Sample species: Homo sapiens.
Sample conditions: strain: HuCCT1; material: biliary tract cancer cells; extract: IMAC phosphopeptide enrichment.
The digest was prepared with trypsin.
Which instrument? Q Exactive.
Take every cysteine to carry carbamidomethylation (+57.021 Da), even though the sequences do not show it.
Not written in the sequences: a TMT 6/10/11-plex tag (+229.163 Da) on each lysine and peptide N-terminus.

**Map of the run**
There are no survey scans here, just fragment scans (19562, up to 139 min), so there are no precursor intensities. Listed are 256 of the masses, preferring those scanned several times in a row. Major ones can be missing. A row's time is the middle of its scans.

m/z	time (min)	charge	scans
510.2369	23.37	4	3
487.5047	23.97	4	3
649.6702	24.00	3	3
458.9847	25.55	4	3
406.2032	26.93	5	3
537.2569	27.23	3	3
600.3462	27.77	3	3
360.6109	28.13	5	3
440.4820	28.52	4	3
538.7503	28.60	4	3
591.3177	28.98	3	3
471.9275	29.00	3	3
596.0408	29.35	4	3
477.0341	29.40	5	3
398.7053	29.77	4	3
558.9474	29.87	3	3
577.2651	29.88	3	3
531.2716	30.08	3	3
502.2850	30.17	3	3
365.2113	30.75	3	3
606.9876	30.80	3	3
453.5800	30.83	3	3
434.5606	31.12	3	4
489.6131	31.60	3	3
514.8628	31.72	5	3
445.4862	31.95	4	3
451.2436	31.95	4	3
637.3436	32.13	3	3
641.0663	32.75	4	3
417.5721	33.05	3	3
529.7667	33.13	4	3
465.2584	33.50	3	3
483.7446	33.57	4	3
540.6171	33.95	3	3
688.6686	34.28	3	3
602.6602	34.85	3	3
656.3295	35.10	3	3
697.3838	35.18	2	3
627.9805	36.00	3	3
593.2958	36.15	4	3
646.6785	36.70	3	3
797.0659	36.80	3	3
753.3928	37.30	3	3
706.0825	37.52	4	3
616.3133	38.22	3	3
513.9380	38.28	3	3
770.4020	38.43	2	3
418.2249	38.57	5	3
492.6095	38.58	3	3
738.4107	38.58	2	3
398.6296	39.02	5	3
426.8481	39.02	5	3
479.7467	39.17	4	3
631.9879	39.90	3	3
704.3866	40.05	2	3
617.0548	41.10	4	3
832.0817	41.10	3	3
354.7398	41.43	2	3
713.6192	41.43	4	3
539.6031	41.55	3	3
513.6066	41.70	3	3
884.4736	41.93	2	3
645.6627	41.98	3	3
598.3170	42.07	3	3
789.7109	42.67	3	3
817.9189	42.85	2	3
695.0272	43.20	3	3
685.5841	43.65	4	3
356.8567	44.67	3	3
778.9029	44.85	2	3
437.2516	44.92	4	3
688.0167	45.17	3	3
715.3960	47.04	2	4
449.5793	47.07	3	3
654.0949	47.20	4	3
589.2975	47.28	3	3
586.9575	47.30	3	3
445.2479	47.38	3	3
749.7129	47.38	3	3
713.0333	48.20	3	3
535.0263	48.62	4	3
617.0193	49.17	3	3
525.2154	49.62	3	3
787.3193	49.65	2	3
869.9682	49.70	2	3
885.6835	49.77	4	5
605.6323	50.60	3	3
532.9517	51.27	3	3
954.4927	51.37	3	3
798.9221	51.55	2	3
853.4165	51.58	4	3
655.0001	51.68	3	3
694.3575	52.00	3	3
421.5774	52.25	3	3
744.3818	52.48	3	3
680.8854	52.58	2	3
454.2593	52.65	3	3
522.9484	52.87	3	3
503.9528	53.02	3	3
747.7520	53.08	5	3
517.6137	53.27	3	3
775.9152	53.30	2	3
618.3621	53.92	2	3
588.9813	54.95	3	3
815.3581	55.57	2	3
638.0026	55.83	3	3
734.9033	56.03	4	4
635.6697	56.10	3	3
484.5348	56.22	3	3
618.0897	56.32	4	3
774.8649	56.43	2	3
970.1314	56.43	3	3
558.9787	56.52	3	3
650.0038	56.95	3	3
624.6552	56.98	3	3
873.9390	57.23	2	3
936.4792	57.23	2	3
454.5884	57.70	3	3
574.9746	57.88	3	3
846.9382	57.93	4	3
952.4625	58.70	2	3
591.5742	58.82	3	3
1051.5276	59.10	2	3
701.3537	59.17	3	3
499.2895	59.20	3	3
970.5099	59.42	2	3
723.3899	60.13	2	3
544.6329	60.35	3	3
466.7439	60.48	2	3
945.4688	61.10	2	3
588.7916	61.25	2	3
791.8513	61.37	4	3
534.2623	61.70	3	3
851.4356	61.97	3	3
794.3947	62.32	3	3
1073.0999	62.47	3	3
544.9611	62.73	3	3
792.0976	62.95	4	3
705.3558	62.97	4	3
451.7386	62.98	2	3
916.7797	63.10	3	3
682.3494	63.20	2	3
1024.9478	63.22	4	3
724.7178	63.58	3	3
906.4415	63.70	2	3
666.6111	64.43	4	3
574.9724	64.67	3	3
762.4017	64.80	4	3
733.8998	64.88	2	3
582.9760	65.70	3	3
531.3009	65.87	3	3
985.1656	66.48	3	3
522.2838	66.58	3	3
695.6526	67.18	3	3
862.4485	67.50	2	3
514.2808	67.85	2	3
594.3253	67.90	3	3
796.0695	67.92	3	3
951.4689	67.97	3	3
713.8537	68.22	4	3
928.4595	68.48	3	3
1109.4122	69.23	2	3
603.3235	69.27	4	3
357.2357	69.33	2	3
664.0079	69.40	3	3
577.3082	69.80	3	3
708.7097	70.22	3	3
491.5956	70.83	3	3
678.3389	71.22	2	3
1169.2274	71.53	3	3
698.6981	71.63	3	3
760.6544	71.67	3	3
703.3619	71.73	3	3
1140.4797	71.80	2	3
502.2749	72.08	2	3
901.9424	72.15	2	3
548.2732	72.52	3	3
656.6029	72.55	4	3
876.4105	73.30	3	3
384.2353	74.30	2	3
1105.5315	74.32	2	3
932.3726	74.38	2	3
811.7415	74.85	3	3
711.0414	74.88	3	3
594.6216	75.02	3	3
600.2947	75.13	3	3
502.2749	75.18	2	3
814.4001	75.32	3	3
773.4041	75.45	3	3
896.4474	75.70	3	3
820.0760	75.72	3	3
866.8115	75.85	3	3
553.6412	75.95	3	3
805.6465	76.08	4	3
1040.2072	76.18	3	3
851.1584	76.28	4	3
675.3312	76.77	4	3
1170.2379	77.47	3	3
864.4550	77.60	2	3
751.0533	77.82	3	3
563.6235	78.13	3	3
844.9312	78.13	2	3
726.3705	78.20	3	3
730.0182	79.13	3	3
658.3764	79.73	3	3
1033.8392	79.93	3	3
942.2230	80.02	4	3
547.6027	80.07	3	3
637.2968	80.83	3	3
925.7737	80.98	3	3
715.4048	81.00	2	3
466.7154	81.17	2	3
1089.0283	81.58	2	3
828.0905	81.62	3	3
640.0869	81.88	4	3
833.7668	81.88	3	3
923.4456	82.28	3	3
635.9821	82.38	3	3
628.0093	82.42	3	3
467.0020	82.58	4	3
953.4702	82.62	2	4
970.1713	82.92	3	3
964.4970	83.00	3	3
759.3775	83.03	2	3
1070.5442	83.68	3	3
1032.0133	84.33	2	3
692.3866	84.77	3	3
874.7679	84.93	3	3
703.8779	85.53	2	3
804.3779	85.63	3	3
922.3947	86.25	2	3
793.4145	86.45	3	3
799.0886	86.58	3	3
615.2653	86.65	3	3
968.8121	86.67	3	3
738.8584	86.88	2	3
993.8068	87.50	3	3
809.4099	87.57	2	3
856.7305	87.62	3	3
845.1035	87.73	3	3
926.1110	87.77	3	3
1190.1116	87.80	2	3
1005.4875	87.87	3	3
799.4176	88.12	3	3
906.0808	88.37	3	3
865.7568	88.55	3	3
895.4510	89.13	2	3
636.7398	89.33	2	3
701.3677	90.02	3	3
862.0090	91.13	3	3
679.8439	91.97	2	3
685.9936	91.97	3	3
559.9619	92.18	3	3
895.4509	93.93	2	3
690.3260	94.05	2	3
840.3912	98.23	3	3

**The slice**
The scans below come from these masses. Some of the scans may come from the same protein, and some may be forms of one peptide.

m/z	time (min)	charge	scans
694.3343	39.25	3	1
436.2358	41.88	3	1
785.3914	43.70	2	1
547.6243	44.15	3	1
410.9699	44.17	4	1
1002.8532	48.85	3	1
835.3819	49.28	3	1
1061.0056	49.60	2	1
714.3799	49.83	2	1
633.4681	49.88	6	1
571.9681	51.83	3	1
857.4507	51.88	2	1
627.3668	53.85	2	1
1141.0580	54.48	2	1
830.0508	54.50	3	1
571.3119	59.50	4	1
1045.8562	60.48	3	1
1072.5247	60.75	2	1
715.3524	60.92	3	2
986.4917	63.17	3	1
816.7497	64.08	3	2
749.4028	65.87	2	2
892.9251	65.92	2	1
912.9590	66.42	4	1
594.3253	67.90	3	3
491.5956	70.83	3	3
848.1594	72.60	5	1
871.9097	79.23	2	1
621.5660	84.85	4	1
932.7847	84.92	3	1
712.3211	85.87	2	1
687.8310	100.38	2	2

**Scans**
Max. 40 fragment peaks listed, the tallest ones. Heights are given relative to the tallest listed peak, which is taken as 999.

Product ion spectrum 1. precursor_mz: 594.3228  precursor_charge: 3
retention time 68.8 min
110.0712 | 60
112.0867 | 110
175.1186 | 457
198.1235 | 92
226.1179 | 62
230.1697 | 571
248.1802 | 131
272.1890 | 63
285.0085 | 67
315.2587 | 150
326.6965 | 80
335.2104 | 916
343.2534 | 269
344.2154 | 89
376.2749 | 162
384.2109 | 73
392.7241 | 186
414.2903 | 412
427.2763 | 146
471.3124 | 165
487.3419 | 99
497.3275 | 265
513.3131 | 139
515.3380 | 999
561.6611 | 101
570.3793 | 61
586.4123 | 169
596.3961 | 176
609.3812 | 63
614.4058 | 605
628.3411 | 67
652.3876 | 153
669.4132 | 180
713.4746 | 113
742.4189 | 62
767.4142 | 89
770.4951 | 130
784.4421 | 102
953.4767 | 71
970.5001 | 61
Call: LATVVGEN(+0.98)GS(+79.97)VLRR (prob. 90%)
From: Inner centromere protein (INCENP, Q9NQS7)
Peak assignments: 112.0867 = R-NH3 immonium, 175.1186 = y1, 230.1697 = intact tag, 272.1890 = y4++, 315.2587 = a1, 335.2104 = y6-H3PO4++, 343.2534 = b1, 392.7241 = y7-H3PO4++, 414.2903 = b2, 427.2763 = y3-NH3, 487.3419 = a3, 497.3275 = b3-H2O, 515.3380 = b3, 561.6611 = prec-H3PO4+++, 586.4123 = a4, 596.3961 = b4-H2O, 614.4058 = b4, 669.4132 = y6-H3PO4, 713.4746 = b5, 770.4951 = b6, 784.4421 = y7-H3PO4, 970.5001 = y9-H3PO4

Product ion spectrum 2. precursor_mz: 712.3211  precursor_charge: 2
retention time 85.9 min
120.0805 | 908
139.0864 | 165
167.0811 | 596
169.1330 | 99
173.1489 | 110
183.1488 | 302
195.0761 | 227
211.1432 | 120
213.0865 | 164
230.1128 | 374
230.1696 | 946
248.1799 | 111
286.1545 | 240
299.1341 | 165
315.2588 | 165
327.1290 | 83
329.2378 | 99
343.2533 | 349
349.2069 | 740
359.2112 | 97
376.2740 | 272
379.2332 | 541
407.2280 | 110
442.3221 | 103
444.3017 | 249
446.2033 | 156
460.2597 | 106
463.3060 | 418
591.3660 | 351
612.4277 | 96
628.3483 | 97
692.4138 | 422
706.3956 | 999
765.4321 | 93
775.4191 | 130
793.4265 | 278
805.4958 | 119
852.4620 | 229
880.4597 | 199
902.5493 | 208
Call: LTFDSSFS(+79.97)PN (prob. 99%)
From: Non-selective voltage-gated ion channel VDAC1 (VDAC1, P21796)
Peak assignments: 120.0805 = F immonium, 213.0865 = y2-NH3, 230.1128 = y2, 230.1696 = intact tag, 299.1341 = y3-H3PO4, 315.2588 = a1, 343.2533 = b1, 444.3017 = b2, 446.2033 = y4-H3PO4, 591.3660 = b3, 706.3956 = b4, 765.4321 = a5, 775.4191 = b5-H2O, 793.4265 = b5, 852.4620 = a6, 880.4597 = b6

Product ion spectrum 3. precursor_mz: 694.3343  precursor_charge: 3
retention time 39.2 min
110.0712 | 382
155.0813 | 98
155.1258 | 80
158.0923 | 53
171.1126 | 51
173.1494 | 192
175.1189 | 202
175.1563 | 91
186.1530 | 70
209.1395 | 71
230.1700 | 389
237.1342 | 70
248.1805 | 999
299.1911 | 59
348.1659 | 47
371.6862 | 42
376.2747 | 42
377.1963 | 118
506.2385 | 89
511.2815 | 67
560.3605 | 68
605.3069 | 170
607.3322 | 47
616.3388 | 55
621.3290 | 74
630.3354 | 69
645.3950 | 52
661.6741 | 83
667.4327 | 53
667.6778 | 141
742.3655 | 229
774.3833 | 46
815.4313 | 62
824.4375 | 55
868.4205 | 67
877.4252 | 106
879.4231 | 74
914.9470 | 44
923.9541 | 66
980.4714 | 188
Call: ARSTS(+79.97)ATDTHHVEMAR with an M+2 precursor (prob. 55%); ARSTSAT(+79.97)DTHHVEMAR with an M+2 precursor (prob. 20%); ARS(+79.97)TSATDTHHVEMAR with an M+2 precursor (prob. 15%); ARST(+79.97)SATDTHHVEMAR with an M+2 precursor (prob. 5%)
These differ only in where the modification sits.
From: Branched-chain alpha-ketoacid dehydrogenase kinase (BCKDK, O14874)
Peak assignments, assuming the first: 110.0712 = H immonium, 158.0923 = y1-NH3, 175.1189 = y1, 230.1700 = intact tag, 371.6862 = y6++, 377.1963 = y3, 506.2385 = y4, 605.3069 = y5, 742.3655 = y6, 868.4205 = b14-H3PO4++, 879.4231 = y7, 980.4714 = y8

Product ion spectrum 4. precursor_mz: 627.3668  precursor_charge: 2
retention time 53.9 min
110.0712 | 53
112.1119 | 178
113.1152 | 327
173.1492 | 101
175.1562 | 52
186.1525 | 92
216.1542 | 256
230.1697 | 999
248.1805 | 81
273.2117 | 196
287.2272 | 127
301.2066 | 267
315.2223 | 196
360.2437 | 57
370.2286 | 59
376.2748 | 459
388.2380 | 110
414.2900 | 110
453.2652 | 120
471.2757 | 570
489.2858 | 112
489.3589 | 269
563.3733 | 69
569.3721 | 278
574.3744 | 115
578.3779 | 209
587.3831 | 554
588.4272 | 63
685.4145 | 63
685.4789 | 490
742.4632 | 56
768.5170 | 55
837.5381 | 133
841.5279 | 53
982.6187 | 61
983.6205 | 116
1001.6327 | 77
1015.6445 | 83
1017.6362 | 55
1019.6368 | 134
Call: AST(+79.97)PVLK (prob. 98%)
From: Transducin-like enhancer protein 1 (TLE1, Q04724)
Peak assignments: 230.1697 = intact tag, 273.2117 = a1, 301.2066 = b1, 360.2437 = a2, 370.2286 = b2-H2O, 376.2748 = y1, 388.2380 = b2, 471.2757 = b3-H3PO4, 489.3589 = y2, 578.3779 = prec-H3PO4++, 588.4272 = y3, 685.4789 = y4, 768.5170 = y5-H3PO4

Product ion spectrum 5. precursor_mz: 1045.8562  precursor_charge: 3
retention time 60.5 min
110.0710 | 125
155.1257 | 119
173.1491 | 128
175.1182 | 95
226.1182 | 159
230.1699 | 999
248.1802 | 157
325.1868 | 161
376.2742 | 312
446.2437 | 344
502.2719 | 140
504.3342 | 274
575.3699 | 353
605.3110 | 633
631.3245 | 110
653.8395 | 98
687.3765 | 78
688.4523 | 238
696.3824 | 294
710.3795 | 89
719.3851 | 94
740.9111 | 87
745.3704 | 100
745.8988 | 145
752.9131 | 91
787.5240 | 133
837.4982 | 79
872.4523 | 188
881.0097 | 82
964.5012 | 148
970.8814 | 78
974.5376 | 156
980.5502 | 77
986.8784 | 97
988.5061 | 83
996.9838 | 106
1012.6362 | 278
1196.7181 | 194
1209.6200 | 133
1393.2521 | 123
Call: TDSQSVRHS(+79.97)PIAPSS(+79.97)PSPQVLAQK (prob. 75%); TDSQSVRHS(+79.97)PIAPS(+79.97)SPSPQVLAQK (prob. 10%)
These differ only in where the modification sits.
From: Inner centromere protein (INCENP, Q9NQS7)
Peak assignments, assuming the first: 110.0710 = H immonium, 226.1182 = PQ internal, 230.1699 = intact tag, 325.1868 = PQV internal, 376.2742 = y1, 446.2437 = b2, 502.2719 = b7++, 504.3342 = y2, 575.3699 = y3, 605.3110 = b9-H3PO4++, 653.8395 = b10-H3PO4++, 688.4523 = y4, 710.3795 = b11-H3PO4++, 745.8988 = b12-H3PO4++, 787.5240 = y5, 1012.6362 = y7, 1196.7181 = y9, 1209.6200 = b9-H3PO4

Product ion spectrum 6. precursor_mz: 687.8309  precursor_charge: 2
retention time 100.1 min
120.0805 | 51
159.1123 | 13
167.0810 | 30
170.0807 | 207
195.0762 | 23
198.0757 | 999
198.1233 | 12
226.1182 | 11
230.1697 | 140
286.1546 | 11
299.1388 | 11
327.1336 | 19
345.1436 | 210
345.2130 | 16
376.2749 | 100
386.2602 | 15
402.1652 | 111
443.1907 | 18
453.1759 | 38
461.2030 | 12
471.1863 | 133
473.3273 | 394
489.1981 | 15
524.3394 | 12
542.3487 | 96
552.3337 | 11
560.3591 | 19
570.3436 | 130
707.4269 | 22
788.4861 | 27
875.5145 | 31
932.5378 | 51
Call: S(+79.97)PGPSS(+79.97)PK (prob. 25%); S(+79.97)PGPS(+79.97)SPK (prob. 15%)
These differ only in where the modification sits.
From: LIM domain kinase 2 (LIMK2, P53671), if the peptide is right
Peak assignments, assuming the first: 230.1697 = intact tag, 376.2749 = y1, 473.3273 = y2, 542.3487 = y3-H3PO4

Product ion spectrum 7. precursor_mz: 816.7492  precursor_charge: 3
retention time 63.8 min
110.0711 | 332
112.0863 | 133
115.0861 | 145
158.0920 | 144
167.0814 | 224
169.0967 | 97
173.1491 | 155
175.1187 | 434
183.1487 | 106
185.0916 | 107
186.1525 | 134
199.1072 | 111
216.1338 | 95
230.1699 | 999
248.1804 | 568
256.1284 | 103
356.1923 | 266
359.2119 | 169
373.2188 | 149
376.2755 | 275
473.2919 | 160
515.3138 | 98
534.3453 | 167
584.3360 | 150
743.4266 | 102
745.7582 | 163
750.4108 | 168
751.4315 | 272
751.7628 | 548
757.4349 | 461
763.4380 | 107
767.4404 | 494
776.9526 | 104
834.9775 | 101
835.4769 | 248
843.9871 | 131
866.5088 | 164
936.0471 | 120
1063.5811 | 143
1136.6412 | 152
Call: ERS(+79.97)PS(+79.97)PLRGNVVPSPLPTR (prob. 90%)
From: Calcium-regulated heat-stable protein 1 (CARHSP1, Q9Y2V2)
Peak assignments: 112.0863 = R-NH3 immonium, 158.0920 = y1-NH3, 175.1187 = y1, 230.1699 = intact tag, 356.1923 = y3-NH3, 359.2119 = b1, 373.2188 = y3, 515.3138 = b2, 584.3360 = b3-H3PO4, 743.4266 = y14-NH3++, 750.4108 = y7-NH3, 767.4404 = y7, 834.9775 = y16-H3PO4++, 866.5088 = y8, 1136.6412 = y11

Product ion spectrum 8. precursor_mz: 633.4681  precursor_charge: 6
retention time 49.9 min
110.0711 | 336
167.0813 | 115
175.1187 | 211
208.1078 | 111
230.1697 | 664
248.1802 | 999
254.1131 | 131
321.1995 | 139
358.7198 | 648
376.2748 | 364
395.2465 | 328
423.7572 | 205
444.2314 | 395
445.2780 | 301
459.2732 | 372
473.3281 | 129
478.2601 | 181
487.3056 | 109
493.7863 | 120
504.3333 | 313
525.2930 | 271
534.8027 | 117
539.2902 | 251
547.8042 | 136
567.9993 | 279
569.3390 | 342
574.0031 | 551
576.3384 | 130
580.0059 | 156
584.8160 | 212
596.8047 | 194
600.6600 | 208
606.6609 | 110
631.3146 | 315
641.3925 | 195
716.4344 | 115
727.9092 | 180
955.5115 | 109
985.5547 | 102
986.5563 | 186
Call: KSDGACDS(+79.97)PSS(+79.97)DKENSSQIAQDHQK (prob. 25%); KSDGACDS(+79.97)PSSDKENSS(+79.97)QIAQDHQK (prob. 20%); KSDGACDS(+79.97)PSSDKENS(+79.97)SQIAQDHQK (prob. 20%); KSDGACDS(+79.97)PS(+79.97)SDKENSSQIAQDHQK (prob. 20%)
These differ only in where the modification sits.
From: Tyrosine-protein kinase BAZ1B (BAZ1B, Q9UIG0)
Peak assignments, assuming the first: 110.0711 = H immonium, 230.1697 = intact tag, 321.1995 = y3++, 376.2748 = y1, 395.2465 = b3++, 423.7572 = b4++, 459.2732 = b5++, 478.2601 = y6++, 487.3056 = y2-NH3, 504.3333 = y2, 534.8027 = y7++, 539.2902 = b6++, 596.8047 = b7++, 631.3146 = b8-H3PO4++, 641.3925 = y3, 955.5115 = y6

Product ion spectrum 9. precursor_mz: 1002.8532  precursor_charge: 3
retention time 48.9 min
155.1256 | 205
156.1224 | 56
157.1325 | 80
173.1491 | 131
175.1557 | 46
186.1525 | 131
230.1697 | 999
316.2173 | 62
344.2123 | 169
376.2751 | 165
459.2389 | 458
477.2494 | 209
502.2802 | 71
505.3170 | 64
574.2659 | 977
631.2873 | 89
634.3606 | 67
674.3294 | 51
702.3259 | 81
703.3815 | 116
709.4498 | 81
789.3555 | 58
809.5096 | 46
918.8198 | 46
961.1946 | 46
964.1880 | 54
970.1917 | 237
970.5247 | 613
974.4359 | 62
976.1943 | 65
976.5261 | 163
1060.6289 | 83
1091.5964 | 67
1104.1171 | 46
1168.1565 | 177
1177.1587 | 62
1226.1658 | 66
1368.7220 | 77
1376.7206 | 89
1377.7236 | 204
Call: NDN(+0.98)GAS(+79.97)GQTSESIKKSEEK (prob. 90%)
From: SAFB-like transcription modulator (SLTM, Q9NWH9)
Peak assignments: 230.1697 = intact tag, 316.2173 = a1, 344.2123 = b1, 376.2751 = y1, 459.2389 = b2, 505.3170 = y2, 574.2659 = b3, 631.2873 = b4, 634.3606 = y3, 674.3294 = a5, 702.3259 = b5, 703.3815 = y4-H2O, 709.4498 = y6-H2O++, 809.5096 = y8-H2O++, 970.1917 = prec-H3PO4+++, 970.5247 = prec-H3PO4+++ 13C, 1060.6289 = y5-H2O, 1104.1171 = y14-H3PO4++, 1168.1565 = y16-H3PO4++

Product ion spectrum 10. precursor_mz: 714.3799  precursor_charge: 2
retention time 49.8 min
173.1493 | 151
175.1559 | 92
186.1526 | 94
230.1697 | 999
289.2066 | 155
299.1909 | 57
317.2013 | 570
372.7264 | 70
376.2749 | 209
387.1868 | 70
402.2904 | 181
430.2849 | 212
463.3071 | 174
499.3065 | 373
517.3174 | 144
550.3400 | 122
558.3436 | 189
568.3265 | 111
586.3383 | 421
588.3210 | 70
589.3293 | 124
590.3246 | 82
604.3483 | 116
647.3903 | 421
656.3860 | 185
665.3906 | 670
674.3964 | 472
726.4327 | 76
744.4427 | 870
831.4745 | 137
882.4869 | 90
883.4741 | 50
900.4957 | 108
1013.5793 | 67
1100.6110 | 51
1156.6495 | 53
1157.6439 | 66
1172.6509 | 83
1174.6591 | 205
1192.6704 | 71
Call: SLSS(+79.97)PPSSK (prob. 65%); SLS(+79.97)SPPSSK (prob. 30%)
These differ only in where the modification sits.
From: Nuclear factor 1 B-type (NFIB, O00712)
Peak assignments, assuming the first: 230.1697 = intact tag, 289.2066 = a1, 317.2013 = b1, 372.7264 = y5++, 376.2749 = y1, 402.2904 = a2, 430.2849 = b2, 463.3071 = y2, 499.3065 = b3-H2O, 517.3174 = b3, 550.3400 = y3, 586.3383 = b4-H3PO4, 647.3903 = y4, 665.3906 = prec-H3PO4++, 726.4327 = y5-H2O, 744.4427 = y5, 900.4957 = y7-H3PO4, 1013.5793 = y8-H3PO4

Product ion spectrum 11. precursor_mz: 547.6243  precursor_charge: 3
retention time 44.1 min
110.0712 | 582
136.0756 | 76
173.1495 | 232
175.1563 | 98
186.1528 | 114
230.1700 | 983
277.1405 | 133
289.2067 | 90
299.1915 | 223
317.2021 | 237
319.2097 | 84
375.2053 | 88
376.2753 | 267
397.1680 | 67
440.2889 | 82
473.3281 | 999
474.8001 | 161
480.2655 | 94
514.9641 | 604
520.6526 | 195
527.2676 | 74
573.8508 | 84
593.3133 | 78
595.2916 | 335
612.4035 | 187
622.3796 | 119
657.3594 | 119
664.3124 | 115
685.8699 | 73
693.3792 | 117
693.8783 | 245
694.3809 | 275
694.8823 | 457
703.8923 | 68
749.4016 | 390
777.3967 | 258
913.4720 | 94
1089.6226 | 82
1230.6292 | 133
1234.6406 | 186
Call: SYDS(+79.97)LHRPK (prob. 99%)
From: Protein enabled homolog (ENAH, Q8N8S7)
Peak assignments: 110.0712 = H immonium, 136.0756 = Y immonium, 230.1700 = intact tag, 289.2067 = a1, 317.2021 = b1, 376.2753 = y1, 440.2889 = y5++, 473.3281 = y2, 474.8001 = y6-H3PO4++, 480.2655 = b2, 514.9641 = prec-H3PO4+++, 595.2916 = b3, 612.4035 = y3-NH3, 664.3124 = b4-H3PO4, 777.3967 = b5-H3PO4

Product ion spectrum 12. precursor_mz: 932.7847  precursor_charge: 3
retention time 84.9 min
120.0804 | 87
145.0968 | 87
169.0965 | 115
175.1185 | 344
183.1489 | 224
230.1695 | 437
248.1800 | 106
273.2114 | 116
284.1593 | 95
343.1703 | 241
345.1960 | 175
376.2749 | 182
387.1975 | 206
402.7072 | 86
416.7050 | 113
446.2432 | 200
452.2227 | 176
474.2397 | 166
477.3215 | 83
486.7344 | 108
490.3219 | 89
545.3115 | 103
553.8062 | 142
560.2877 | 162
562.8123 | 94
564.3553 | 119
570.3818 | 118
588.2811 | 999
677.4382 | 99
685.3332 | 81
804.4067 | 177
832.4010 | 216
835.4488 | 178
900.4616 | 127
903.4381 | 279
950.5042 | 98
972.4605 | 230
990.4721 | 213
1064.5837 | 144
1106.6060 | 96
Call: DENPFASLTATSQPIAAAARS(+79.97)PDR with an M+1 precursor (prob. 80%)
From: Ubiquitin conjugation factor E4 B (UBE4B, O95155), if the peptide is right
Peak assignments: 120.0804 = F immonium, 175.1185 = y1, 230.1695 = intact tag, 345.1960 = b1, 387.1975 = y3, 446.2432 = a2, 474.2397 = b2, 553.8062 = y11-H3PO4++, 560.2877 = a3, 588.2811 = b3, 685.3332 = b4, 804.4067 = a5, 832.4010 = b5, 903.4381 = b6, 972.4605 = b7-H2O, 990.4721 = b7, 1106.6060 = y11-H3PO4

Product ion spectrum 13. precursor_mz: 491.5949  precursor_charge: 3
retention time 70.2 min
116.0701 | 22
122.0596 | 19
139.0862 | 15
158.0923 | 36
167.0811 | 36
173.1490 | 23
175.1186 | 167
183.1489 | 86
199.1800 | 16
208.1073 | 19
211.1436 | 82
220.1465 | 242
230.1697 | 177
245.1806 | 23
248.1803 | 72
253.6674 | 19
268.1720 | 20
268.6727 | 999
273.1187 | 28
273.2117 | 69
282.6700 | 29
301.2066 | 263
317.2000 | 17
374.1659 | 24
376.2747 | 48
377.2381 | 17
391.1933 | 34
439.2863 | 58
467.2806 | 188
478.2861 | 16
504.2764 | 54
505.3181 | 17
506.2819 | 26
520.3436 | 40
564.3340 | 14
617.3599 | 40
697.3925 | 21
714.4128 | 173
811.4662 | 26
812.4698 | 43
Call: none found

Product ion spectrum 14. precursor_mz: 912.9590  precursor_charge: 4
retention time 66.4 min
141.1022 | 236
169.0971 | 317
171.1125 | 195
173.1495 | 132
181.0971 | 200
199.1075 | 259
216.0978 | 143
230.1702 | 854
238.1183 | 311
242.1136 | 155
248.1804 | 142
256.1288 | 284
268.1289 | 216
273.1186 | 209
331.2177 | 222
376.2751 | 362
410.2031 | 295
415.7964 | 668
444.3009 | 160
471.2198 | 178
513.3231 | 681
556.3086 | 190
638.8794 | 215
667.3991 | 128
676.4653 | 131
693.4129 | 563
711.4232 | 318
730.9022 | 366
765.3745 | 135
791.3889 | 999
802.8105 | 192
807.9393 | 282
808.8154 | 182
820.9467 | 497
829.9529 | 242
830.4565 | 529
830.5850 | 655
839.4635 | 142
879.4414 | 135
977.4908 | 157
Call: TLS(+79.97)PTPASATAPTSQGIPTS(+79.97)DEESTPKK with an M+2 precursor (prob. 50%); TLS(+79.97)PTPASATAPTSQGIPTSDEEST(+79.97)PKK with an M+2 precursor (prob. 15%); TLS(+79.97)PTPASATAPTSQGIPTSDEES(+79.97)TPKK with an M+2 precursor (prob. 10%); TLS(+79.97)PTPASATAPTSQGIPT(+79.97)SDEESTPKK with an M+2 precursor (prob. 10%)
These differ only in where the modification sits.
From: Inner centromere protein (INCENP, Q9NQS7)
Peak assignments, assuming the first: 141.1022 = PA-CO internal, 169.0971 = PA internal, 171.1125 = GI internal, 181.0971 = PT-H2O internal, 199.1075 = PT internal, 216.0978 = SQ internal, 230.1702 = intact tag, 238.1183 = PAS-H2O internal, 256.1288 = PAS internal, 273.1186 = SQG internal, 331.2177 = b1, 376.2751 = y1, 415.7964 = y3++, 444.3009 = b2, 471.2198 = PTSQG internal, 513.3231 = b3-H3PO4, 638.8794 = y7++, 711.4232 = b5-H3PO4, 730.9022 = y9-H3PO4++, 791.3889 = b5-H2O, 829.9529 = y11-H3PO4++, 830.4565 = y11-H3PO4++ 13C, 830.5850 = y3, 977.4908 = b7

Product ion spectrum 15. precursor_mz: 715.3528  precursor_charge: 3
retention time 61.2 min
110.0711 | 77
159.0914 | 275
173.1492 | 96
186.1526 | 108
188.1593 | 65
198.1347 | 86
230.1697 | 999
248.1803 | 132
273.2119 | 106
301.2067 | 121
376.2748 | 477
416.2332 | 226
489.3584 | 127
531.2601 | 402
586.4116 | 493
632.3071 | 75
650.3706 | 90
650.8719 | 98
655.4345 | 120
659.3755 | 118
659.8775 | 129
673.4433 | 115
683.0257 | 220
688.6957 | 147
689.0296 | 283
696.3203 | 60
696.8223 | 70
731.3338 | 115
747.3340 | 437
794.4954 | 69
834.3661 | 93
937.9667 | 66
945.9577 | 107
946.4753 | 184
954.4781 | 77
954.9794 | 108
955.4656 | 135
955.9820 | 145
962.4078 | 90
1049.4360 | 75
Call: ADDTDSQSWRS(+79.97)PLK (prob. 75%); ADDTDSQS(+79.97)WRSPLK (prob. 25%)
These differ only in where the modification sits.
From: Isoform 8 of Filamin-B (FLNB, O75369-8)
Peak assignments, assuming the first: 159.0914 = W immonium, 230.1697 = intact tag, 273.2119 = a1, 301.2067 = b1, 376.2748 = y1, 416.2332 = b2, 489.3584 = y2, 531.2601 = b3, 586.4116 = y3, 632.3071 = b4, 650.3706 = y9-H3PO4++, 650.8719 = y9-H3PO4++ 13C, 655.4345 = y4-H3PO4, 696.3203 = b10++, 696.8223 = b10++ 13C, 747.3340 = b5, 834.3661 = b6

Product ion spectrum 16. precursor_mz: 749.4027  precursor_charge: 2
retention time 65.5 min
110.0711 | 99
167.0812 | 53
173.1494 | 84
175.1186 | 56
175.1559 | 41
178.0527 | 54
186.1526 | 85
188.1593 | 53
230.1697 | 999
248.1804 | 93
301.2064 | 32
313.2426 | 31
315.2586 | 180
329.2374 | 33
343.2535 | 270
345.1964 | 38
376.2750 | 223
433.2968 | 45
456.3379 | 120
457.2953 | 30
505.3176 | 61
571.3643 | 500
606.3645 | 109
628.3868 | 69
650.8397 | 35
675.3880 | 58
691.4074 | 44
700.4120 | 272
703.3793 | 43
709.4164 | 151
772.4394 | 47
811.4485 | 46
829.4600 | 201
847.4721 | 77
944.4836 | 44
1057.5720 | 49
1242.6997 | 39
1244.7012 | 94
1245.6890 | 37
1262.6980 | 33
Call: LLDGPS(+79.97)TEK (prob. 95%)
From: Transcription elongation factor A protein 1 (TCEA1, P23193)
Peak assignments: 230.1697 = intact tag, 315.2586 = a1, 343.2535 = b1, 376.2750 = y1, 456.3379 = b2, 505.3176 = y2, 571.3643 = b3, 606.3645 = y3, 628.3868 = b4, 675.3880 = y4-H3PO4, 700.4120 = prec-H3PO4++, 772.4394 = y5-H3PO4, 829.4600 = y6-H3PO4, 944.4836 = y7-H3PO4, 1057.5720 = y8-H3PO4

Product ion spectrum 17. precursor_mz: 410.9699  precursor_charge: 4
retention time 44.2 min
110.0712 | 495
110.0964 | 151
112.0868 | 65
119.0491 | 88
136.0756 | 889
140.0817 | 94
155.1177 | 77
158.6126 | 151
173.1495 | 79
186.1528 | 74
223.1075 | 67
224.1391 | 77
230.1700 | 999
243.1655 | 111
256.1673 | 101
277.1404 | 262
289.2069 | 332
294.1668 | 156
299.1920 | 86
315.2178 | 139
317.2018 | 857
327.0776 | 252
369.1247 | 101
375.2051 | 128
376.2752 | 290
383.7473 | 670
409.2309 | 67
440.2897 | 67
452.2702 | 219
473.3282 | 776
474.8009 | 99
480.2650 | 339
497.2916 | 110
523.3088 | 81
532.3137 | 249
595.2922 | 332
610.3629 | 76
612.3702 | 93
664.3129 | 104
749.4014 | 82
Same neutral mass as scan 11, at another charge and at about the same time. The peaks in common include scan 11's b1, b2, b3, y1, y2 and y5++.
Call: SYDS(+79.97)LHRPK (prob. 99%)
From: Protein enabled homolog (ENAH, Q8N8S7)
Peak assignments: 110.0712 = H immonium, 112.0868 = R-NH3 immonium, 136.0756 = Y immonium, 230.1700 = intact tag, 256.1673 = y4+++, 289.2069 = a1, 294.1668 = HR internal, 315.2178 = y3++, 317.2018 = b1, 376.2752 = y1, 383.7473 = y4++, 440.2897 = y5++, 452.2702 = a2, 473.3282 = y2, 474.8009 = y6-H3PO4++, 480.2650 = b2, 532.3137 = y7-H3PO4++, 595.2922 = b3, 664.3129 = b4-H3PO4

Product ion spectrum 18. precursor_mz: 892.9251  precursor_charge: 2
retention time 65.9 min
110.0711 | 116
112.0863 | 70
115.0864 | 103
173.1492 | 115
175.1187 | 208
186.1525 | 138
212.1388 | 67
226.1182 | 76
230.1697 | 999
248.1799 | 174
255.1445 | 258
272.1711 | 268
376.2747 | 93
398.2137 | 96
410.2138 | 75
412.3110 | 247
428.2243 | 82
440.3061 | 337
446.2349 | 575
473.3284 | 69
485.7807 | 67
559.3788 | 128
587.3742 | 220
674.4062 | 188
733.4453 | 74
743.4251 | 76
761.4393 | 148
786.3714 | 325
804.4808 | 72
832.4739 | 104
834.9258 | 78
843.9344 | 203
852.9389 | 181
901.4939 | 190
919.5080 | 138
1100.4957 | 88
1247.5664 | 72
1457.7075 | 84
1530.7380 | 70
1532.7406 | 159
Call: PLFSSAS(+79.97)PQDSSPR (prob. 98%)
From: Nuclear factor 1 B-type (NFIB, O00712)
Peak assignments: 112.0863 = R-NH3 immonium, 175.1187 = y1, 226.1182 = PQ internal, 230.1697 = intact tag, 255.1445 = y2-NH3, 272.1711 = y2, 412.3110 = a2, 428.2243 = y4-H2O, 440.3061 = b2, 446.2349 = y4, 559.3788 = a3, 587.3742 = b3, 674.4062 = b4, 733.4453 = a5, 743.4251 = b5-H2O, 761.4393 = b5, 786.3714 = y7, 804.4808 = a6, 832.4739 = b6, 843.9344 = prec-H3PO4++, 901.4939 = b7-H3PO4, 1100.4957 = y11-H3PO4, 1247.5664 = y12-H3PO4

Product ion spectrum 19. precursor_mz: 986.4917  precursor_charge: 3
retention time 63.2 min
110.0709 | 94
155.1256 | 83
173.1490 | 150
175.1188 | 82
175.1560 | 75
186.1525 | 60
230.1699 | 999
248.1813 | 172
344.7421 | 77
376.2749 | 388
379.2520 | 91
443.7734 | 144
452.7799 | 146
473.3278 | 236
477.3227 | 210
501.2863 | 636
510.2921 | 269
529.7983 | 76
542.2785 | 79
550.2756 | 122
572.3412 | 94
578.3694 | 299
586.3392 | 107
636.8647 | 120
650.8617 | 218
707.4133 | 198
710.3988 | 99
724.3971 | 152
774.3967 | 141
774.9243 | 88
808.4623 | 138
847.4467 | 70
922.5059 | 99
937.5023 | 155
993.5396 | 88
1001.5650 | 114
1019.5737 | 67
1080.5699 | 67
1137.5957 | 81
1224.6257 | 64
Call: TKSEN(+0.98)GLEFT(+79.97)SSGSANTETTK (prob. 90%)
From: Non-selective voltage-gated ion channel VDAC1 (VDAC1, P21796)
Peak assignments: 230.1699 = intact tag, 344.7421 = b2++, 376.2749 = y1, 379.2520 = b3-H2O++, 443.7734 = b4-H2O++, 452.7799 = b4++, 477.3227 = y2, 501.2863 = b5-H2O++, 510.2921 = b5++, 529.7983 = b6-H2O++, 578.3694 = y3, 586.3392 = b7-H2O++, 650.8617 = b8-H2O++, 707.4133 = y4, 724.3971 = b9-H2O++, 774.9243 = b10-H3PO4++, 808.4623 = y5, 922.5059 = y6, 993.5396 = y7, 1001.5650 = b5-H2O, 1019.5737 = b5, 1080.5699 = y8, 1137.5957 = y9, 1224.6257 = y10

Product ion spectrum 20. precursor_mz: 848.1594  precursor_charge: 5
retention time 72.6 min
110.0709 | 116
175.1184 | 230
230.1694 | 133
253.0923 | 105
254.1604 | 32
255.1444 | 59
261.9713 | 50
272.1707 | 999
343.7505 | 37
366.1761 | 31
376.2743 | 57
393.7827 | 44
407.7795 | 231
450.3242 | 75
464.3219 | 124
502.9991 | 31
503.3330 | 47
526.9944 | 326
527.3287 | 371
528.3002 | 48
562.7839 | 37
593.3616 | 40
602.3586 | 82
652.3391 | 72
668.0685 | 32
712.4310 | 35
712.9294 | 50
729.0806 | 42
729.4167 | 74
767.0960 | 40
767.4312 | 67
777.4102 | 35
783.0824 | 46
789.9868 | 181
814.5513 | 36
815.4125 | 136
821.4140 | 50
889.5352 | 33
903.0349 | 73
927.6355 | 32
Call: no confident match

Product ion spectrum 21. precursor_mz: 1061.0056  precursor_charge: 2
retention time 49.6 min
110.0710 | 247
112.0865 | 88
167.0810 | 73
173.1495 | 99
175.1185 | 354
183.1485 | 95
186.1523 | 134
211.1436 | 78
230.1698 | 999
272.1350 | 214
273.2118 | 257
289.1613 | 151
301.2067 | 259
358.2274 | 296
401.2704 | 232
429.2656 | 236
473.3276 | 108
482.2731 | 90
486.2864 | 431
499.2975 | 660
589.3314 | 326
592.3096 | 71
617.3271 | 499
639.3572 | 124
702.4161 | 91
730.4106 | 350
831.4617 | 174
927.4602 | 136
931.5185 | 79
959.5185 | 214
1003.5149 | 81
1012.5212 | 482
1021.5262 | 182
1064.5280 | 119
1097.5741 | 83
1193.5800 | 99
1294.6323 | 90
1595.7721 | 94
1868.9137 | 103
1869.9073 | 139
Call: AGAGMITQHSSNAS(+79.97)PINR (prob. 95%)
From: SAFB-like transcription modulator (SLTM, Q9NWH9)
Peak assignments: 110.0710 = H immonium, 112.0865 = R-NH3 immonium, 175.1185 = y1, 183.1485 = PI-CO internal, 211.1436 = PI internal, 230.1698 = intact tag, 272.1350 = y2-NH3, 273.2118 = a1, 289.1613 = y2, 301.2067 = b1, 358.2274 = b2, 401.2704 = a3, 429.2656 = b3, 482.2731 = y4-NH3, 486.2864 = b4, 499.2975 = y4, 589.3314 = a5, 592.3096 = b10++, 617.3271 = b5, 639.3572 = y6-H3PO4, 702.4161 = a6, 730.4106 = b6, 831.4617 = b7, 927.4602 = y9-H3PO4, 931.5185 = a8, 959.5185 = b8, 1064.5280 = y10-H3PO4

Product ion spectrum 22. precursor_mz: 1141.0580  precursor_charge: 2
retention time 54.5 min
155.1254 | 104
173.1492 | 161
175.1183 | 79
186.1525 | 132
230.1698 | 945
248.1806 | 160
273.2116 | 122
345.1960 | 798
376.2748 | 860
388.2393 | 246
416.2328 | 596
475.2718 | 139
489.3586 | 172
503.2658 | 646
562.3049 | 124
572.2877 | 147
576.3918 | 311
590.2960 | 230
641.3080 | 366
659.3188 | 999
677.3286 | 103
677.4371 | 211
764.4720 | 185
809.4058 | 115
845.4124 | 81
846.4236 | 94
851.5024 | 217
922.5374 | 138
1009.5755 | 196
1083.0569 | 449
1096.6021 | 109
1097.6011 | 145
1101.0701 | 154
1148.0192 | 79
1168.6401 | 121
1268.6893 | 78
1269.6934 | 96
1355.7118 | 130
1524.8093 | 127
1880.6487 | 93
Call: DASSSPAS(+79.97)TASSASSTSLK with an M+1 precursor (prob. 80%); DASSS(+79.97)PASTASSASSTSLK with an M+1 precursor (prob. 15%)
These differ only in where the modification sits.
From: Transducin-like enhancer protein 1 (TLE1, Q04724)
Peak assignments, assuming the first: 230.1698 = intact tag, 345.1960 = b1, 376.2748 = y1, 388.2393 = a2, 416.2328 = b2, 475.2718 = a3, 489.3586 = y2, 503.2658 = b3, 562.3049 = a4, 572.2877 = b4-H2O, 576.3918 = y3, 590.2960 = b4, 659.3188 = b5-H2O, 677.3286 = b5, 677.4371 = y4, 764.4720 = y5, 845.4124 = b7, 851.5024 = y6, 922.5374 = y7, 1009.5755 = y8, 1096.6021 = y9, 1097.6011 = y9 13C, 1268.6893 = y11, 1269.6934 = y11 13C

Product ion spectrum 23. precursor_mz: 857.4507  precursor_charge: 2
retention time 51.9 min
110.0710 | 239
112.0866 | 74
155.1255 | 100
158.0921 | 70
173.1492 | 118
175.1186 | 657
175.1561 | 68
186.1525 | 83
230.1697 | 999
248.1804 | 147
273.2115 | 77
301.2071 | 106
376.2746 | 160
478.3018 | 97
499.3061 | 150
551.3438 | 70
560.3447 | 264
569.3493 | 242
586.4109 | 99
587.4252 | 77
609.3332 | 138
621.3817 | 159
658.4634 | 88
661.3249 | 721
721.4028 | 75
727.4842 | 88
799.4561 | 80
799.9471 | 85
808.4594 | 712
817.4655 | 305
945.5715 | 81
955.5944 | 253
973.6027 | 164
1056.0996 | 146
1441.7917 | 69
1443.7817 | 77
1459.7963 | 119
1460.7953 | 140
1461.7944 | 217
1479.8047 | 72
Call: AKS(+79.97)LDGVTNDR (prob. 99%)
From: 7-dehydrocholesterol reductase (DHCR7, Q9UBM7)
Peak assignments: 112.0866 = R-NH3 immonium, 158.0921 = y1-NH3, 175.1186 = y1, 230.1697 = intact tag, 273.2115 = a1, 301.2071 = b1, 478.3018 = b5-H3PO4++, 658.4634 = b2, 661.3249 = y6, 721.4028 = b10-H3PO4++, 727.4842 = b3-H3PO4, 808.4594 = prec-H3PO4++, 955.5944 = b5-H3PO4, 1441.7917 = b10-H3PO4

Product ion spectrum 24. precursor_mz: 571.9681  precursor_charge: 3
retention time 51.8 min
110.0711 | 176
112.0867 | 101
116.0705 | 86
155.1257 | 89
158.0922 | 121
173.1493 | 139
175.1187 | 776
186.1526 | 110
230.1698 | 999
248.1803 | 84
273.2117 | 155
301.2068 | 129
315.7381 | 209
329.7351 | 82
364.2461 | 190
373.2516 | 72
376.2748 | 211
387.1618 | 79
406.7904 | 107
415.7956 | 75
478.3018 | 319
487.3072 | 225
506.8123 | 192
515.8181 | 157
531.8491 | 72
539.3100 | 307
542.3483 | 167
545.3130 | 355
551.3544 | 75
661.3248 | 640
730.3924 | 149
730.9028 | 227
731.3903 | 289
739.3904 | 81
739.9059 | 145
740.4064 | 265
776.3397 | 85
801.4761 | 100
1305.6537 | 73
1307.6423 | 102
Same neutral mass as scan 23, at another charge and at about the same time. Recurring here: scan 23's b1, y1 and y6.
Call: AKS(+79.97)LDGVTNDR (prob. 99%)
From: 7-dehydrocholesterol reductase (DHCR7, Q9UBM7)
Peak assignments: 112.0867 = R-NH3 immonium, 158.0922 = y1-NH3, 175.1187 = y1, 230.1698 = intact tag, 273.2117 = a1, 301.2068 = b1, 329.7351 = b2++, 364.2461 = b3-H3PO4++, 387.1618 = y3-NH3, 478.3018 = b5-H3PO4++, 506.8123 = b6-H3PO4++, 539.3100 = prec-H3PO4+++, 661.3248 = y6

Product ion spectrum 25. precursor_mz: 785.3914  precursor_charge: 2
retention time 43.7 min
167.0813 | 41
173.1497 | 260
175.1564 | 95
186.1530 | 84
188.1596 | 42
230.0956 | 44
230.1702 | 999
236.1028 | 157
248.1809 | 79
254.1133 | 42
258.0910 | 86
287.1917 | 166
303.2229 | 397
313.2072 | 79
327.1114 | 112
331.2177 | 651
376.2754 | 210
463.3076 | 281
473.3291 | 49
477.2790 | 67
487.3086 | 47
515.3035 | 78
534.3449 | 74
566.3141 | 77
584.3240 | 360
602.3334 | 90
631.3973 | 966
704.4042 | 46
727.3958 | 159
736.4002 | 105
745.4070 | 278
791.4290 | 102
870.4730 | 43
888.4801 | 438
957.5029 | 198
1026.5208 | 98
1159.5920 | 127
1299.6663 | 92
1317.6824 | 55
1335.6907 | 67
Call: TPSS(+79.97)PCPASK (prob. 99%)
From: Inner centromere protein (INCENP, Q9NQS7)
Peak assignments: 230.0956 = PC-CO internal, 230.1702 = intact tag, 258.0910 = PC internal, 303.2229 = a1, 331.2177 = b1, 376.2754 = y1, 463.3076 = y2, 487.3086 = a3, 515.3035 = b3, 534.3449 = y3, 584.3240 = b4-H3PO4, 631.3973 = y4, 736.4002 = prec-H3PO4++, 791.4290 = y5, 870.4730 = y6-H2O, 888.4801 = y6, 957.5029 = y7-H3PO4

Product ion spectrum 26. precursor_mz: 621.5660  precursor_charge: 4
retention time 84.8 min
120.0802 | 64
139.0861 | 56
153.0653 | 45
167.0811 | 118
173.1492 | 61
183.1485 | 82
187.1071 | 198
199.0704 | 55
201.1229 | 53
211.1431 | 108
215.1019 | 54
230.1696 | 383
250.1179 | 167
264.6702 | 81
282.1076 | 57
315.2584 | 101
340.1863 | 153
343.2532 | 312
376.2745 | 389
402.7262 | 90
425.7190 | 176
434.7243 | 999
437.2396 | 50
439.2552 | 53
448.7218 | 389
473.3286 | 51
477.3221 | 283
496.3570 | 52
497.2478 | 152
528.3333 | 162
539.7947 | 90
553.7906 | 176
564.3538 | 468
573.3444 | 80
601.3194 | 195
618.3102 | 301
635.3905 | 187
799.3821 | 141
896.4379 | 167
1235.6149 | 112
Call: none found

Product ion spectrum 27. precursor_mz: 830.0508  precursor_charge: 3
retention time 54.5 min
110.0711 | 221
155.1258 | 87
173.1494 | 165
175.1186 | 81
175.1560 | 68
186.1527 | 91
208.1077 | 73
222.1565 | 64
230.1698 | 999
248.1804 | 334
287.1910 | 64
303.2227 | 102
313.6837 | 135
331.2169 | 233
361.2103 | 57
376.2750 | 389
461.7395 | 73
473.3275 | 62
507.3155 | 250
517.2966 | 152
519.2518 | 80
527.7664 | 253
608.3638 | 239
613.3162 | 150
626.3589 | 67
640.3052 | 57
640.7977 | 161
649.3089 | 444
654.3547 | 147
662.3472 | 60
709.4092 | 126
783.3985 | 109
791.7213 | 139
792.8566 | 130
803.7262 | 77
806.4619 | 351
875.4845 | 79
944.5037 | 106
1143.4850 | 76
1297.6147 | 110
Call: TWHERDQDMSS(+79.97)PTTMK (prob. 95%)
From: Nuclear factor 1 B-type (NFIB, O00712)
Peak assignments: 110.0711 = H immonium, 230.1698 = intact tag, 303.2227 = a1, 331.2169 = b1, 376.2750 = y1, 461.7395 = b5-NH3++, 507.3155 = y2, 517.2966 = b2, 519.2518 = b6-NH3++, 527.7664 = b6++, 608.3638 = y3, 626.3589 = a3, 640.3052 = b8-H2O++, 640.7977 = b8-NH3++, 649.3089 = b8++, 654.3547 = b3, 709.4092 = y4, 783.3985 = b4, 792.8566 = b11-H3PO4++, 806.4619 = y5, 875.4845 = y6-H3PO4, 1297.6147 = b8

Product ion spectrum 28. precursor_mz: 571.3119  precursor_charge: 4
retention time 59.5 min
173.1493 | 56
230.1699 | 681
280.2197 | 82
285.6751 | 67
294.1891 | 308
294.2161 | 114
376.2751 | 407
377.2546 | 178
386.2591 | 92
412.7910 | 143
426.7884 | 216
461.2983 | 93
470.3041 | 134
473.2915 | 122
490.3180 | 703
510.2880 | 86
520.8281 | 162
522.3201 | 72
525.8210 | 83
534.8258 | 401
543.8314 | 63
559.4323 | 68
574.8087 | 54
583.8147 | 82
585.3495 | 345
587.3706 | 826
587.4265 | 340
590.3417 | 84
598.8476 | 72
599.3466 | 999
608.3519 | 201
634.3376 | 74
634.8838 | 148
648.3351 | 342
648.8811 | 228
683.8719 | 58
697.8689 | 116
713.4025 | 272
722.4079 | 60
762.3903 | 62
Call: no confident match

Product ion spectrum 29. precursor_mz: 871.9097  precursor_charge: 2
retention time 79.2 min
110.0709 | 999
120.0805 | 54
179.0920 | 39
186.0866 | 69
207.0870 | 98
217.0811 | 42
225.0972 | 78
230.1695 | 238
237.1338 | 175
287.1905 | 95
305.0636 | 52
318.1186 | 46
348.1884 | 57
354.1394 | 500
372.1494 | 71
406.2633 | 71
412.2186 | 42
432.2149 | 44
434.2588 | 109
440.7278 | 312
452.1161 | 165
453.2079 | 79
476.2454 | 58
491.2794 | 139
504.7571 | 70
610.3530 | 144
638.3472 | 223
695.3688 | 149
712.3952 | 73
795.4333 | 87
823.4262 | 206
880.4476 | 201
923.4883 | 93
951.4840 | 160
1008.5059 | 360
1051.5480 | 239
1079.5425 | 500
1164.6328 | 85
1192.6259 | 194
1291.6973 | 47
Call: GFGFGQGAGALVHS(+79.97)E (prob. 99%)
From: Cysteine and glycine-rich protein 1 (CSRP1, P21291)
Peak assignments: 110.0709 = H immonium, 120.0805 = F immonium, 186.0866 = GQ internal, 217.0811 = y2-H3PO4, 230.1695 = intact tag, 237.1338 = VH internal, 287.1905 = b1, 305.0636 = HS(+79.97) internal, 354.1394 = y3-H3PO4, 406.2633 = a2, 434.2588 = b2, 452.1161 = y3, 453.2079 = y4-H3PO4, 491.2794 = b3, 610.3530 = a4, 638.3472 = b4, 695.3688 = b5, 795.4333 = a6, 823.4262 = b6, 880.4476 = b7, 923.4883 = a8, 951.4840 = b8, 1008.5059 = b9, 1051.5480 = a10, 1079.5425 = b10, 1164.6328 = a11, 1192.6259 = b11, 1291.6973 = b12

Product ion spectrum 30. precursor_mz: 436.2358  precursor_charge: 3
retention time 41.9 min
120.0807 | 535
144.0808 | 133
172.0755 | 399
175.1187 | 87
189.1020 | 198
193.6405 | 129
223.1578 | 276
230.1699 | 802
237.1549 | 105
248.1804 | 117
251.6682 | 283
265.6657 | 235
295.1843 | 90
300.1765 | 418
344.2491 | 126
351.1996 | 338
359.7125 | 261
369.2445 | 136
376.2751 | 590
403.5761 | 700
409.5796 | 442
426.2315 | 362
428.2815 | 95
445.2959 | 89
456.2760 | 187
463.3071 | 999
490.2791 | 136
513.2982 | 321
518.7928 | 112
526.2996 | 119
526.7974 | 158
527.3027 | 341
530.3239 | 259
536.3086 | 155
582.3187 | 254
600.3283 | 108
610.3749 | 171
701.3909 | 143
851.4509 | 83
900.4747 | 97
Call: RSGS(+79.97)FSK (prob. 99%)
From: Isoform J of Kinesin light chain 1 (KLC1, Q07866-4) (or a close relative)
Peak assignments: 120.0807 = F immonium, 193.6405 = b1++, 230.1699 = intact tag, 237.1549 = b2++, 265.6657 = b3++, 300.1765 = b4-H3PO4++, 376.2751 = y1, 403.5761 = prec-H3PO4+++, 445.2959 = y2-H2O, 456.2760 = b2-NH3, 463.3071 = y2, 513.2982 = b3-NH3, 530.3239 = b3, 610.3749 = y3

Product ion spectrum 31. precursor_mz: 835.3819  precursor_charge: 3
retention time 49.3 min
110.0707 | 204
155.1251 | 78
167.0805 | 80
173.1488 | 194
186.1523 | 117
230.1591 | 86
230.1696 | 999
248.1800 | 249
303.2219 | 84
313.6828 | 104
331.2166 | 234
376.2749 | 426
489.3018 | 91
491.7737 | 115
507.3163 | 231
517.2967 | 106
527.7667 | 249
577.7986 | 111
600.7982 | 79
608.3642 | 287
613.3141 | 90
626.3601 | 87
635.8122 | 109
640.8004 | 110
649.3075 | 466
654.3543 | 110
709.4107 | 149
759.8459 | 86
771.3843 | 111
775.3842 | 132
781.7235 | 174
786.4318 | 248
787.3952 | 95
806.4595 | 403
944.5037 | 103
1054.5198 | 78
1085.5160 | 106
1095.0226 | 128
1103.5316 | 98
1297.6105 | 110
Against scan 27, the neutral mass is about 15.99 Da heavier. The peaks in common include that scan's b6++, b8, b8++, y1, y2, y3, y4 and y5.
Call: TWHERDQDM(+15.99)SS(+79.97)PTTMK (prob. 85%); TWHERDQDM(+15.99)S(+79.97)SPTTMK (prob. 15%)
These differ only in where the modification sits.
From: Nuclear factor 1 B-type (NFIB, O00712)
Peak assignments, assuming the first: 110.0707 = H immonium, 230.1696 = intact tag, 303.2219 = a1, 331.2166 = b1, 376.2749 = y1, 489.3018 = a2, 507.3163 = y2, 517.2967 = b2, 527.7667 = b6++, 608.3642 = y3, 626.3601 = a3, 640.8004 = b8-NH3++, 649.3075 = b8++, 654.3543 = b3, 709.4107 = y4, 806.4595 = y5, 1054.5198 = b6, 1297.6105 = b8

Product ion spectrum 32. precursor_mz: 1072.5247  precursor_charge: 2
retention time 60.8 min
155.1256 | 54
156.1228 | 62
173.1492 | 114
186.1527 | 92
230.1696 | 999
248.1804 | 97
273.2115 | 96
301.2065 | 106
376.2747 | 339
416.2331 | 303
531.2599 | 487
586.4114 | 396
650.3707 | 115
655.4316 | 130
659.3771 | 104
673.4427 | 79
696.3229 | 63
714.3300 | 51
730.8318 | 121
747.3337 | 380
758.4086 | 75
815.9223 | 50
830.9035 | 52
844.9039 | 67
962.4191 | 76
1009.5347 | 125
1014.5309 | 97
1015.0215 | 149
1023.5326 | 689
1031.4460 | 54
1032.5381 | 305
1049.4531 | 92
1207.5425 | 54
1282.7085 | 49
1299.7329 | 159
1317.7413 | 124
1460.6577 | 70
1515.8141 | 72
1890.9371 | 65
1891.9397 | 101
Call: ADDTDSQSWRS(+79.97)PLK (prob. 98%)
From: Isoform 8 of Filamin-B (FLNB, O75369-8)
Peak assignments: 230.1696 = intact tag, 273.2115 = a1, 301.2065 = b1, 376.2747 = y1, 416.2331 = b2, 531.2599 = b3, 586.4114 = y3, 650.3707 = y9-H3PO4++, 655.4316 = y4-H3PO4, 696.3229 = b10++, 730.8318 = b11-H3PO4++, 747.3337 = b5, 758.4086 = y11-H3PO4++, 815.9223 = y12-H3PO4++, 962.4191 = b7, 1023.5326 = prec-H3PO4++, 1031.4460 = b8-H2O, 1049.4531 = b8, 1299.7329 = y9-H3PO4, 1460.6577 = b11-H3PO4, 1515.8141 = y11-H3PO4

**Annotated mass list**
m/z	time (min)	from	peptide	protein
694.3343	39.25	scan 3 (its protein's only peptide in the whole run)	ARSTS(+79.97)ATDTHHVEMAR with an M+2 precursor (site uncertain)	BCKDK (rests on one peptide)
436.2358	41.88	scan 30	RSGS(+79.97)FSK	KLC1 (or a close relative)
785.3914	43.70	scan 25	TPSS(+79.97)PCPASK	INCENP
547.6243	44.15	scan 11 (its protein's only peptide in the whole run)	SYDS(+79.97)LHRPK	ENAH (rests on one peptide)
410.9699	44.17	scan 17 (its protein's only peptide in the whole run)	SYDS(+79.97)LHRPK	ENAH (rests on one peptide)
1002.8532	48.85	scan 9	NDN(+0.98)GAS(+79.97)GQTSESIKKSEEK	SLTM
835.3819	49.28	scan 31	TWHERDQDM(+15.99)SS(+79.97)PTTMK (site uncertain)	NFIB
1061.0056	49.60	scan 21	AGAGMITQHSSNAS(+79.97)PINR	SLTM
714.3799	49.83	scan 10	SLSS(+79.97)PPSSK (site uncertain)	NFIB
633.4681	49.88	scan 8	KSDGACDS(+79.97)PSS(+79.97)DKENSSQIAQDHQK (site uncertain)	BAZ1B
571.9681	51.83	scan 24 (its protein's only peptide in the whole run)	AKS(+79.97)LDGVTNDR	DHCR7 (rests on one peptide)
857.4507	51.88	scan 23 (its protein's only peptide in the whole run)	AKS(+79.97)LDGVTNDR	DHCR7 (rests on one peptide)
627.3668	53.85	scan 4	AST(+79.97)PVLK	TLE1
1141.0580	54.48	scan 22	DASSSPAS(+79.97)TASSASSTSLK with an M+1 precursor (site uncertain)	TLE1
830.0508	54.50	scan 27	TWHERDQDMSS(+79.97)PTTMK	NFIB
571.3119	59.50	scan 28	unassigned	-
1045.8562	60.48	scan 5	TDSQSVRHS(+79.97)PIAPSS(+79.97)PSPQVLAQK (site uncertain)	INCENP
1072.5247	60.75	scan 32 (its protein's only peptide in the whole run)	ADDTDSQSWRS(+79.97)PLK	FLNB (rests on one peptide)
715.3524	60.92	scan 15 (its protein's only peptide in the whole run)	ADDTDSQSWRS(+79.97)PLK (site uncertain)	FLNB (rests on one peptide)
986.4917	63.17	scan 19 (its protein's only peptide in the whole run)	TKSEN(+0.98)GLEFT(+79.97)SSGSANTETTK	VDAC1 (rests on one peptide)
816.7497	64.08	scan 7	ERS(+79.97)PS(+79.97)PLRGNVVPSPLPTR	CARHSP1
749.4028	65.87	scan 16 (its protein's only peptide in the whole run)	LLDGPS(+79.97)TEK	TCEA1 (rests on one peptide)
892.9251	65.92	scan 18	PLFSSAS(+79.97)PQDSSPR	NFIB
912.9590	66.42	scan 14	TLS(+79.97)PTPASATAPTSQGIPTS(+79.97)DEESTPKK with an M+2 precursor (site uncertain)	INCENP
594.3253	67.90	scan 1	LATVVGEN(+0.98)GS(+79.97)VLRR	INCENP
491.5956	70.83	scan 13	unassigned	-
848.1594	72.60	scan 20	unassigned	-
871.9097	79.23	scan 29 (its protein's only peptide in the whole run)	GFGFGQGAGALVHS(+79.97)E	CSRP1 (rests on one peptide)
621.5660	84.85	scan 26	unassigned	-
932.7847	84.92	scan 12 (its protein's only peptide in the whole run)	DENPFASLTATSQPIAAAARS(+79.97)PDR with an M+1 precursor (uncertain)	UBE4B, if the peptide is right (rests on one peptide)
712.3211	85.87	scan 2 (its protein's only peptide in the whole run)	LTFDSSFS(+79.97)PN	VDAC1 (rests on one peptide)
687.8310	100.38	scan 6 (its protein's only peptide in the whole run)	S(+79.97)PGPSS(+79.97)PK (only a guess)	LIMK2, if the peptide is right (rests on one peptide)

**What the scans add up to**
- Scans 1, 5, 14 and 25: 4 peptides of Inner centromere protein (INCENP, Q9NQS7). These scans cover residues 110-123, 195-222, 298-321 and 478-487 of its 918 residues.
- Scans 2 and 19: 2 peptides of Non-selective voltage-gated ion channel VDAC1 (VDAC1, P21796). These scans cover residues 33-53 and 97-106 of its 283 residues.
- Scans 4 and 22: 2 peptides of Transducin-like enhancer protein 1 (TLE1, Q04724). These scans cover residues 282-300 and 310-316 of its 770 residues.
- Scans 9 and 21: 2 peptides of SAFB-like transcription modulator (SLTM, Q9NWH9). These scans cover residues 528-546 and 989-1006 of its 1034 residues.
- Scans 10, 18, 27 and 31: 3 peptides of Nuclear factor 1 B-type (NFIB, O00712). These scans cover residues 262-270, 302-317 and 322-335 of its 420 residues.